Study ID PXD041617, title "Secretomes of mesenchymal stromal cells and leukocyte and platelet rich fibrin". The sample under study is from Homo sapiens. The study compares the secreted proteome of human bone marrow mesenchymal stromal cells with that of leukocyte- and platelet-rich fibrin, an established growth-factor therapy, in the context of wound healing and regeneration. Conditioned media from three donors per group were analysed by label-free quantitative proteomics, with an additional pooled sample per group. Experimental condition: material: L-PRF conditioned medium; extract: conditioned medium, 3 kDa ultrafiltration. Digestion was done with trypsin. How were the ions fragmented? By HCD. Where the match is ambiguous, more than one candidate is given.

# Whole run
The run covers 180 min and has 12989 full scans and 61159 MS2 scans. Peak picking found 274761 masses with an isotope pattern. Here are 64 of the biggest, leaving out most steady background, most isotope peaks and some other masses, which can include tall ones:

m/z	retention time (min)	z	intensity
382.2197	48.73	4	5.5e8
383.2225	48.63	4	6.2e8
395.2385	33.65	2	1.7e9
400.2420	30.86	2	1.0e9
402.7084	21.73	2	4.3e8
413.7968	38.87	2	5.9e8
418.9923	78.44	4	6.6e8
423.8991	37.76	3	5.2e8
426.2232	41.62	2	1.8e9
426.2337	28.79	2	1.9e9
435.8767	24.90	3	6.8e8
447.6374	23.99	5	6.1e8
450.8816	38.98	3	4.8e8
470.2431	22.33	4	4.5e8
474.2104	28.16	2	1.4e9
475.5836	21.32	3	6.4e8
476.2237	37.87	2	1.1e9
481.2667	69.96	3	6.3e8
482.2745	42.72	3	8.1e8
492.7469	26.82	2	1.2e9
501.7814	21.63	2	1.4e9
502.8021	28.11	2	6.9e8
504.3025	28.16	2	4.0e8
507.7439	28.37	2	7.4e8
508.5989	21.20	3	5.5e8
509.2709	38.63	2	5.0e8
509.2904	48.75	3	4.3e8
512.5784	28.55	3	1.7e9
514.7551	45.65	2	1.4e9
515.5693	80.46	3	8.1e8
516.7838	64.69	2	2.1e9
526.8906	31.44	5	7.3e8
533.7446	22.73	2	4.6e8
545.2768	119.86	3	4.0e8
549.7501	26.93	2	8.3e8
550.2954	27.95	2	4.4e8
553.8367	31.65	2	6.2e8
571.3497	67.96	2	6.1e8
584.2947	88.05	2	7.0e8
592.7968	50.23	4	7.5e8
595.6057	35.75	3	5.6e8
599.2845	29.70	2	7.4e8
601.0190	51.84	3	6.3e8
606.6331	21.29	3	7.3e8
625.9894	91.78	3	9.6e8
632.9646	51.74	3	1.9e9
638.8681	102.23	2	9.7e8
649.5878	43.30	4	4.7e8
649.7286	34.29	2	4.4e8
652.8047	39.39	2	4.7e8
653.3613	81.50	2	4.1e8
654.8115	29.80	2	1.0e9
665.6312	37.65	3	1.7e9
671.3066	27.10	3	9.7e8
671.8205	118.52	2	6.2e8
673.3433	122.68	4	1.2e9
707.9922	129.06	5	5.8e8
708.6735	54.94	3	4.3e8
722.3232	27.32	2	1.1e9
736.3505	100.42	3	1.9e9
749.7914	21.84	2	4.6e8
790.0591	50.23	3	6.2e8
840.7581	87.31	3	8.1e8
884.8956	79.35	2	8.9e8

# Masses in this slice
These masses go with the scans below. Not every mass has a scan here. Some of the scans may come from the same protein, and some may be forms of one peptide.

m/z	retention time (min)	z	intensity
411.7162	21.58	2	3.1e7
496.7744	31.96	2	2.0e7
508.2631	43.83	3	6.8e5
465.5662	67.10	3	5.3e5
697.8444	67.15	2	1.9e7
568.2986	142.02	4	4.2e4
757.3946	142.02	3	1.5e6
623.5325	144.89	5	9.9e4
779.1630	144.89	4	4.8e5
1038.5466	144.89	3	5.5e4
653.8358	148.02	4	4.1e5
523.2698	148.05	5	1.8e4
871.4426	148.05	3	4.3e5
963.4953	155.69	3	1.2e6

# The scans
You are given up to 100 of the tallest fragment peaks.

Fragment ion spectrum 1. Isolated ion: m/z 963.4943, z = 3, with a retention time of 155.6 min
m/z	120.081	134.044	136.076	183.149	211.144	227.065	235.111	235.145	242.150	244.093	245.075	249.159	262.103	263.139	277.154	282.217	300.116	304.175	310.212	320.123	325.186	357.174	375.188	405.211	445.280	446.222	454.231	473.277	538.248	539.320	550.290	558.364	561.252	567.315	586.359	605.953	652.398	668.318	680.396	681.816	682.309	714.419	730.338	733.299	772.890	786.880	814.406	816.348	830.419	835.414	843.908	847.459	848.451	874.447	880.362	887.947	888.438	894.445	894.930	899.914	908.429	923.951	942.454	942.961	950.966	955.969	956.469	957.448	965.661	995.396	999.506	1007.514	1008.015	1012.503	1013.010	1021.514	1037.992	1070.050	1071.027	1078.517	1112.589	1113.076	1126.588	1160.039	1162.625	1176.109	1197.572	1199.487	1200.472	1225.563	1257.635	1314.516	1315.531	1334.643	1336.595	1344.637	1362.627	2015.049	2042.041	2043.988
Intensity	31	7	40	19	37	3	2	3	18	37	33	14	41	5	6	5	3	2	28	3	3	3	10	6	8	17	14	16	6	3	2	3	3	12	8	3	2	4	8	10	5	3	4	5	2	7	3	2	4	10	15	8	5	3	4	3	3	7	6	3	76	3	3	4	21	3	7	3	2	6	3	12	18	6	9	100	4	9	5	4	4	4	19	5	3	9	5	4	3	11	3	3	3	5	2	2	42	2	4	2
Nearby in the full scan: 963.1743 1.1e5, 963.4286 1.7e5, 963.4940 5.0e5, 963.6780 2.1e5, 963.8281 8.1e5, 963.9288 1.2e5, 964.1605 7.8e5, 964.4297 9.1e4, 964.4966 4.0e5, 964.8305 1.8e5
Peaks accounted for: [(1021.51, "b17++"), (908.43, "b15++"), (1362.63, "b11+"), (262.10, "y2+"), (136.08, "Imm-Y"), (211.14, "internal PL"), (244.09, "y2-H2O+"), (245.08, "y2-NH3+"), (120.08, "Imm-F"), (310.21, "internal PLV"), (1126.59, "b19++"), (183.15, "internal PL-CO"), (242.15, "internal IQ"), (473.28, "internal PLVY"), (843.91, "b14++"), (249.16, "internal YI-CO"), (454.23, "internal PLNE"), (567.32, "internal PLNEL"), (1225.56, "b10+"), (835.41, "b7+"), (375.19, "y3+"), (681.82, "b11++"), (1070.05, "b18++"), (1176.11, "b20++"), (1013.01, "b17-NH3++"), (847.46, "y7+"), (680.40, "internal PLNELI"), (586.36, "internal PLVYI"), (786.88, "b13++"), (134.04, "y1+"), (956.47, "b16-NH3++"), (1012.50, "b17-H2O++"), (538.25, "y4+"), (277.15, "internal YI"), (405.21, "internal YIQ"), (263.14, "internal VY"), (1197.57, "a10+"), (830.42, "y7-NH3+"), (2042.04, "b17+"), (730.34, "b12++"), (1078.52, "b9+"), (325.19, "internal PLN"), (714.42, "internal PLVYIQ"), (357.17, "y3-H2O+"), (899.91, "b15-NH3++"), (1257.64, "b21++"), (235.15, "internal VY-CO"), (955.97, "b16-H2O++"), (1344.64, "b11-H2O+"), (304.18, "b2+")]
Call: FRVVSMDENFHPLNELIPLVYIQD [firm, 99%]

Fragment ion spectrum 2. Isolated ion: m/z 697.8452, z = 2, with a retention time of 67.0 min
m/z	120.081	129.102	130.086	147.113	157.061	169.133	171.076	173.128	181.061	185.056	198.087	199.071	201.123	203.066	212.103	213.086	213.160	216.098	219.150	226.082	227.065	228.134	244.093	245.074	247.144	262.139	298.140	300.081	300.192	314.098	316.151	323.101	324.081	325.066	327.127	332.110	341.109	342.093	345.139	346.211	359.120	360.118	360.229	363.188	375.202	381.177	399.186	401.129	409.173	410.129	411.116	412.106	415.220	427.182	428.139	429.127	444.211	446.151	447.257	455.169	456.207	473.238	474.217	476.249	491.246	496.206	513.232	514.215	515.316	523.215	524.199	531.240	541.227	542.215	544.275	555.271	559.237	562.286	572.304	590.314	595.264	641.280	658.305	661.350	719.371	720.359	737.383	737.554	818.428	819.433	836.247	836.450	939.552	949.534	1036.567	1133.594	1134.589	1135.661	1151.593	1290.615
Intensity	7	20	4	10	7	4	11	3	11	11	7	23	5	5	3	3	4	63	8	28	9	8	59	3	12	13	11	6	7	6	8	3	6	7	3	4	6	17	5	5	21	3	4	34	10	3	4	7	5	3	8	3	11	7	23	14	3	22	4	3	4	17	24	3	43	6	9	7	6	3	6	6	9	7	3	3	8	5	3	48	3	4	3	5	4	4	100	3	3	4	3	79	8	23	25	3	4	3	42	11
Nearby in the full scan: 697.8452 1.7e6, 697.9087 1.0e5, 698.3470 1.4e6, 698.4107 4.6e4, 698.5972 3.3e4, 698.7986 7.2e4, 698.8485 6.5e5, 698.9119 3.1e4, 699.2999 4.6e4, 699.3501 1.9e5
Peaks accounted for: [(737.38, "y6+"), (836.45, "y7+"), (216.10, "a2+"), (244.09, "b2+"), (590.31, "y5+"), (491.25, "y4+"), (1151.59, "y10+"), (363.19, "y3+"), (226.08, "b2-H2O+"), (1036.57, "y9+"), (474.22, "y4-NH3+"), (428.14, "b4-H2O+"), (949.53, "y8+"), (446.15, "b4+"), (359.12, "b3+"), (129.10, "y1-H2O+"), (342.09, "b3-NH3+"), (473.24, "y4-H2O+"), (429.13, "b4-NH3+"), (262.14, "y2+"), (247.14, "internal VF"), (415.22, "internal DSLV"), (298.14, "internal DSL-H2O"), (185.06, "internal DS-H2O"), (147.11, "y1+"), (375.20, "internal FVQ"), (227.07, "b2-NH3+"), (541.23, "b5-H2O+"), (219.15, "internal VF-CO"), (559.24, "b5+"), (228.13, "internal VQ"), (316.15, "internal DSL"), (120.08, "Imm-F"), (300.19, "internal SLV"), (314.10, "internal EDS-H2O"), (531.24, "a5+"), (341.11, "b3-H2O+"), (345.14, "internal QTD"), (203.07, "internal DS"), (201.12, "internal SL"), (346.21, "internal VFV"), (719.37, "y6-H2O+"), (720.36, "y6-NH3+"), (213.16, "internal LV"), (332.11, "internal EDS"), (130.09, "y1-NH3+"), (360.23, "internal LVF"), (641.28, "b6-NH3+"), (447.26, "internal SLVF"), (476.25, "internal FVQT"), (173.13, "internal SL-CO"), (327.13, "internal QTD-H2O"), (572.30, "y5-H2O+"), (658.31, "b6+"), (444.21, "internal VQTD")]
Call: NEDSLVFVQTDK [firm, 99%]

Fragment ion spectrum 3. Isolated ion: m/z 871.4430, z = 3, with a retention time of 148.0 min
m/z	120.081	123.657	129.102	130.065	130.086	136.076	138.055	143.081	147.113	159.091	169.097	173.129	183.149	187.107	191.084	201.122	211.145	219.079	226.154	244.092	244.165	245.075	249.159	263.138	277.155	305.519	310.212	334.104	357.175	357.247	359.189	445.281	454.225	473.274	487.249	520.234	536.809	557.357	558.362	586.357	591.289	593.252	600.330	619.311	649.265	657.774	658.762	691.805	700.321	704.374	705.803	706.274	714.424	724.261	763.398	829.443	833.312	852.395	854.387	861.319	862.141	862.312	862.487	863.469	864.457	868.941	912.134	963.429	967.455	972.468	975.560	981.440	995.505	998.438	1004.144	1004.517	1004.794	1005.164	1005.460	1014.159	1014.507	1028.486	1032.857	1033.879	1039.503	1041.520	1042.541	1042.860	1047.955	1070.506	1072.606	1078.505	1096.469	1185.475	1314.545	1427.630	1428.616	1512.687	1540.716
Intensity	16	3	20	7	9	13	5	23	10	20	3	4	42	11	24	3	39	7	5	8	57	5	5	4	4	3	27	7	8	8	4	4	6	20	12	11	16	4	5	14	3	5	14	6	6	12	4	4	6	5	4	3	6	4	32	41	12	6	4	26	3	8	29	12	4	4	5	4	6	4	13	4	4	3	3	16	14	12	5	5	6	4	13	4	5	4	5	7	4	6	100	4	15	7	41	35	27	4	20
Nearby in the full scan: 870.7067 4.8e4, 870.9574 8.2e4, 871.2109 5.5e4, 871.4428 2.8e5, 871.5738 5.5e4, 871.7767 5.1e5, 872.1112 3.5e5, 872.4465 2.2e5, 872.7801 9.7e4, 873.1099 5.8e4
Peaks accounted for: [(1072.61, "y9+"), (244.17, "y2+"), (183.15, "internal PL-CO"), (1314.55, "b11+"), (211.15, "internal PL"), (1427.63, "b12+"), (763.40, "y6+"), (310.21, "internal PLV"), (861.32, "b7+"), (191.08, "a2+"), (473.27, "internal PLVY"), (129.10, "y1-H2O+"), (1540.72, "b13+"), (536.81, "y9++"), (120.08, "Imm-F"), (600.33, "y5+"), (586.36, "internal PLVYI"), (975.56, "y8+"), (136.08, "Imm-Y"), (657.77, "b11++"), (487.25, "y4+"), (147.11, "y1+"), (130.09, "y1-NH3+"), (357.18, "internal LNE"), (244.09, "internal EN"), (219.08, "b2+"), (334.10, "b3+"), (649.27, "b11-NH3++"), (714.42, "y12++"), (245.08, "internal DE"), (593.25, "b10++"), (249.16, "internal YI-CO"), (226.15, "y2-H2O+"), (277.16, "internal YI"), (359.19, "y3+"), (724.26, "b6+"), (705.80, "b12-NH3++"), (263.14, "internal VY")]
Call: SMDENFHPLNELIPLVYIQDPK [firm, 99%]

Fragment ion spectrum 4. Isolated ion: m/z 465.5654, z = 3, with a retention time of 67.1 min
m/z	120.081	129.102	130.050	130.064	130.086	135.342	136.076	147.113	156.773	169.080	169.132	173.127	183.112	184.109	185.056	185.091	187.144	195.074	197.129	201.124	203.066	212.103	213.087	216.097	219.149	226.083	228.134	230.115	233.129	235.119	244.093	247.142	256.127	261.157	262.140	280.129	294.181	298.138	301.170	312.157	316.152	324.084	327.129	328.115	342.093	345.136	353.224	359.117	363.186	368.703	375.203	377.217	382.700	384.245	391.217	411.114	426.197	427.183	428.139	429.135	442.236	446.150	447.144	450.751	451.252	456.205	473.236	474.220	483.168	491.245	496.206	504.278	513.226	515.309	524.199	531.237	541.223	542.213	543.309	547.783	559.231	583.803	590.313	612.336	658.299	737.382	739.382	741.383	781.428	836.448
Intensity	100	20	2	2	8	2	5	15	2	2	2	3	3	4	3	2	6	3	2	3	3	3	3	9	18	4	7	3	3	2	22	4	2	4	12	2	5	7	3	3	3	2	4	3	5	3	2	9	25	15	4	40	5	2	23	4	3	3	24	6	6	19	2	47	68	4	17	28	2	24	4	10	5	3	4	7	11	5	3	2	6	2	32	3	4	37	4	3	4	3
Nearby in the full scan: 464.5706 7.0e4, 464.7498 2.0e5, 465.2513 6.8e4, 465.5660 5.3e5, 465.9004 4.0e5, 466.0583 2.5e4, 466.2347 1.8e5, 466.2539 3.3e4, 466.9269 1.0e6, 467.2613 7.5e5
The same neutral mass as scan 2, at another charge and at about the same time. Shared peaks include scan 2's b6+, y1+, y2+, y3+, y4+, y5+, y6+ and y7+.
Peaks accounted for: [(120.08, "Imm-F"), (737.38, "y6+"), (590.31, "y5+"), (474.22, "y4-NH3+"), (363.19, "y3+"), (491.25, "y4+"), (428.14, "b4-H2O+"), (244.09, "b2+"), (129.10, "y1-H2O+"), (446.15, "b4+"), (219.15, "internal VF-CO"), (473.24, "y4-H2O+"), (147.11, "y1+"), (262.14, "y2+"), (541.22, "b5-H2O+"), (216.10, "a2+"), (359.12, "b3+"), (130.09, "y1-NH3+"), (531.24, "a5+"), (228.13, "internal VQ"), (298.14, "internal DSL-H2O"), (559.23, "b5+"), (542.21, "b5-NH3+"), (342.09, "b3-NH3+"), (658.30, "b6+"), (375.20, "internal FVQ"), (247.14, "internal VF"), (226.08, "b2-H2O+"), (201.12, "internal SL"), (836.45, "y7+"), (183.11, "internal SL-H2O"), (203.07, "internal DS"), (212.10, "internal QT-H2O"), (316.15, "internal DSL"), (230.12, "internal QT"), (185.06, "internal DS-H2O"), (173.13, "internal SL-CO")]
Call: NEDSLVFVQTDK [firm, 99%]

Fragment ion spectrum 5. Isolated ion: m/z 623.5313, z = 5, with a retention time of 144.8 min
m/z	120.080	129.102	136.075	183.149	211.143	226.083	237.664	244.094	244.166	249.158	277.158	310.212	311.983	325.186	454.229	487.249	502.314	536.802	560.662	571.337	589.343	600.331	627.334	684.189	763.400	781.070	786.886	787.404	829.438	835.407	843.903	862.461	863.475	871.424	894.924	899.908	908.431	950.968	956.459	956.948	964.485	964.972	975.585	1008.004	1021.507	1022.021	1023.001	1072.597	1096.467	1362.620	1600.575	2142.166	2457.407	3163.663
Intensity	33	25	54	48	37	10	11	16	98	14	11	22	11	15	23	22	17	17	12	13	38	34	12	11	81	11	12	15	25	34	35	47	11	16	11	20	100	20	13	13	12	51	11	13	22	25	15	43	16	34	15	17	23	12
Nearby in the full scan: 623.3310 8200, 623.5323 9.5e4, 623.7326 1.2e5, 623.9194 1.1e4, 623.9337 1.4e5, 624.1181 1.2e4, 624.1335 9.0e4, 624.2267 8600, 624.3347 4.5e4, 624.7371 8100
Against scan 1, this peptide measures about 225.16 Da heavier. Shared peaks include scan 1's b7+, b11+, b13++, b14++, b15++ and b17++. Moved by the same mass: that scan's y4+ to 763.40 (y6+ here), y7+ to 1072.60 (y9+ here).
Peaks accounted for: [(908.43, "b15++"), (244.17, "y2+"), (763.40, "y6+"), (136.08, "Imm-Y"), (964.97, "b16++"), (183.15, "internal PL-CO"), (862.46, "y7+"), (1072.60, "y9+"), (589.34, "b5+"), (211.14, "internal PL"), (843.90, "b14++"), (1362.62, "b11+"), (835.41, "b7+"), (600.33, "y5+"), (120.08, "Imm-F"), (129.10, "y1-H2O+"), (454.23, "internal PLNE"), (487.25, "y4+"), (1021.51, "b17++"), (310.21, "internal PLV"), (899.91, "b15-NH3++"), (502.31, "b4+"), (536.80, "y9++"), (244.09, "internal EN"), (871.42, "y22+++"), (325.19, "internal PLN"), (571.34, "b5-H2O+"), (956.46, "b16-NH3++"), (786.89, "b13++"), (226.08, "internal EN-H2O")]
Call: FRVVSMDENFHPLNELIPLVYIQDPK [firm, 99%]

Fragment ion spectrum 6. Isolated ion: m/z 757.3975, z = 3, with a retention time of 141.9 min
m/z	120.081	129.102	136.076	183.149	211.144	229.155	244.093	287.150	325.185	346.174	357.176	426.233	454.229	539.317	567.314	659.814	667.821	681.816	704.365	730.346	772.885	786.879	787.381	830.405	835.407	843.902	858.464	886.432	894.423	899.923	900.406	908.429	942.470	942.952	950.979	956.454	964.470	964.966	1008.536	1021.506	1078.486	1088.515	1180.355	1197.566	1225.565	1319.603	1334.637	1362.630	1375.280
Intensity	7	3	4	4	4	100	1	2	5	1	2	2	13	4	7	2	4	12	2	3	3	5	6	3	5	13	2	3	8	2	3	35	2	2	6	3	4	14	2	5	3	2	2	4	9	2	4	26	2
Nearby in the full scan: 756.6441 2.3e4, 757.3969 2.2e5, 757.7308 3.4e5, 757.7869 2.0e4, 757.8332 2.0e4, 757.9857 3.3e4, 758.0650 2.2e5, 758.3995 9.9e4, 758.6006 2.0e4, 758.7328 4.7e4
Relative to scan 1, this peptide measures about 618.29 Da lighter. Recurring here: that scan's b10+, b11+, b11++, b12++, b13++, b14++, b15++ and b17++.
Peaks accounted for: [(229.16, "y2+"), (908.43, "b15++"), (1362.63, "b11+"), (964.97, "b16++"), (454.23, "internal PLNE"), (843.90, "b14++"), (681.82, "b11++"), (1225.57, "b10+"), (567.31, "internal PLNEL"), (120.08, "Imm-F"), (787.38, "b13++ iso1"), (835.41, "b7+"), (786.88, "b13++"), (325.19, "internal PLN"), (1021.51, "b17++"), (964.47, "b8+"), (1334.64, "a11+"), (1197.57, "a10+"), (211.14, "y2-H2O+"), (956.45, "b16-NH3++"), (730.35, "b12++"), (1078.49, "b9+"), (899.92, "b15-NH3++"), (357.18, "internal LNE"), (287.15, "b2-NH3+"), (244.09, "internal EN")]
Call: FRVVSMDENFHPLNELIPL [good, 90%]

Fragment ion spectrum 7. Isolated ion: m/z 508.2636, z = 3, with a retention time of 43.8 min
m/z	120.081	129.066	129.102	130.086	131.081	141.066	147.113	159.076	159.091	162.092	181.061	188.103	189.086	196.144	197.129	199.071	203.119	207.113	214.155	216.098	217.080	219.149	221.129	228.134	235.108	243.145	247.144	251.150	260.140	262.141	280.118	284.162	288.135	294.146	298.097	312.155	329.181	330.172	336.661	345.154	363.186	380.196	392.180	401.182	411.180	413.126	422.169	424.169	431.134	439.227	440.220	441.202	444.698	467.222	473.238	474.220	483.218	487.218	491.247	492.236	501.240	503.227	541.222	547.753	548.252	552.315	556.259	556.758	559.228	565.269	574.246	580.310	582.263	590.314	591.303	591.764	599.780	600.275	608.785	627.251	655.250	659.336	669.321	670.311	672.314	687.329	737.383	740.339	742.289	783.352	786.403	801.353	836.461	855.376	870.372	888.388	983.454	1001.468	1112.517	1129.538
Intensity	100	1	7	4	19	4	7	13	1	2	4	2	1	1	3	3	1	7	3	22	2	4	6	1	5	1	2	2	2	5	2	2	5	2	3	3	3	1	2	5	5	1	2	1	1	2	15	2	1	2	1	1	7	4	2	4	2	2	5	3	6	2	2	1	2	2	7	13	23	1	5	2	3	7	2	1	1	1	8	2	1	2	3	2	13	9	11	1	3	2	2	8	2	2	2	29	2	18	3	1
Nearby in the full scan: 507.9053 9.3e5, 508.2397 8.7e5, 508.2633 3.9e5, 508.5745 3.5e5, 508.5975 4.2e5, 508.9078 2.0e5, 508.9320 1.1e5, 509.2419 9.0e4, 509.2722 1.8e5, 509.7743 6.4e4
Compared with scan 2, this peptide measures about 128.09 Da heavier. Shared peaks include that scan's y1+, y2+, y3+, y4+, y5+, y6+ and y7+. Shifted by that mass: that scan's b3+ to 487.22 (b4+ here), b4+ to 574.25 (b5+ here), b5+ to 687.33 (b6+ here), b6+ to 786.40 (b7+ here).
Peaks accounted for: [(120.08, "Imm-F"), (737.38, "y6+"), (687.33, "b6+"), (129.10, "y1-H2O+"), (147.11, "y1+"), (590.31, "y5+"), (262.14, "y2+"), (235.11, "b4-H2O++"), (491.25, "y4+"), (363.19, "y3+"), (574.25, "b5+"), (474.22, "y4-NH3+"), (130.09, "y1-NH3+"), (329.18, "internal VQT"), (669.32, "b6-H2O+"), (786.40, "b7+"), (487.22, "b4+"), (473.24, "y4-H2O+"), (670.31, "b6-NH3+"), (836.46, "y7+"), (659.34, "a6+"), (243.15, "b2+")]
Call: KNEDSLVFVQTDK [firm, 99%]

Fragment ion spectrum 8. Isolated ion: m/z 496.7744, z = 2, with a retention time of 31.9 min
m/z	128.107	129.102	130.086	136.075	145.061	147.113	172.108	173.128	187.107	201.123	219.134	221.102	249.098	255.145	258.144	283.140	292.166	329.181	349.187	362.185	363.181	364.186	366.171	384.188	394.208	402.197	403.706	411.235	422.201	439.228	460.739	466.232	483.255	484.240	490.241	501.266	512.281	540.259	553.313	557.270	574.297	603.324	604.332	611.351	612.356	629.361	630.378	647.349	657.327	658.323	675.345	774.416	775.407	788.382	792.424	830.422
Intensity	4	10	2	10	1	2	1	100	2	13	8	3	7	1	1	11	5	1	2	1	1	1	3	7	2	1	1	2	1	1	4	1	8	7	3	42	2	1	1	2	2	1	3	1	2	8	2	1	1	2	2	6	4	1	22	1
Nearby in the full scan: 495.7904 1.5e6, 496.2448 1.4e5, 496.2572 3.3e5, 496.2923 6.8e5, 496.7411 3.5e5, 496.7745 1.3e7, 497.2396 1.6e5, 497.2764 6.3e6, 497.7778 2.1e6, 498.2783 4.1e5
Peaks accounted for: [(173.13, "a2+"), (501.27, "y5+"), (792.42, "y7+"), (201.12, "b2+"), (283.14, "internal PGQ"), (136.08, "Imm-Y"), (629.36, "y6+"), (483.26, "y5-H2O+"), (219.13, "y2+"), (484.24, "y5-NH3+"), (384.19, "internal PGQT"), (774.42, "b7+"), (292.17, "internal YK"), (411.24, "internal KPGQ"), (611.35, "y6-H2O+"), (329.18, "y3-H2O+"), (364.19, "b3+")]
Call: SIYKPGQTV [good, 95%]

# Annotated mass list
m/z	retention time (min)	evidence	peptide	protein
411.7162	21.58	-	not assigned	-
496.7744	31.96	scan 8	SIYKPGQTV	A2M
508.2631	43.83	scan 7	KNEDSLVFVQTDK	A2M
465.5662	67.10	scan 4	NEDSLVFVQTDK	A2M
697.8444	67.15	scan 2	NEDSLVFVQTDK	A2M
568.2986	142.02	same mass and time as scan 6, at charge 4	FRVVSMDENFHPLNELIPL	A2M
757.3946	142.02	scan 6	FRVVSMDENFHPLNELIPL	A2M
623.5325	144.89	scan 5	FRVVSMDENFHPLNELIPLVYIQDPK	A2M
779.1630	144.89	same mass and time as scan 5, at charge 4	FRVVSMDENFHPLNELIPLVYIQDPK	A2M
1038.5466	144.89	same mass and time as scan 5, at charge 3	FRVVSMDENFHPLNELIPLVYIQDPK	A2M
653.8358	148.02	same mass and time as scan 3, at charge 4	SMDENFHPLNELIPLVYIQDPK	A2M
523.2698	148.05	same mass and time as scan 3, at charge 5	SMDENFHPLNELIPLVYIQDPK	A2M
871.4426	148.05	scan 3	SMDENFHPLNELIPLVYIQDPK	A2M
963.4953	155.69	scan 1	FRVVSMDENFHPLNELIPLVYIQD	A2M

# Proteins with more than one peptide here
- Scans 1, 2, 3, 4, 5, 6, 7 and 8: 7 peptides of Alpha-2-macroglobulin (A2M, P01023). These scans cover residues 123-144 and 146-171 of its 1474 residues.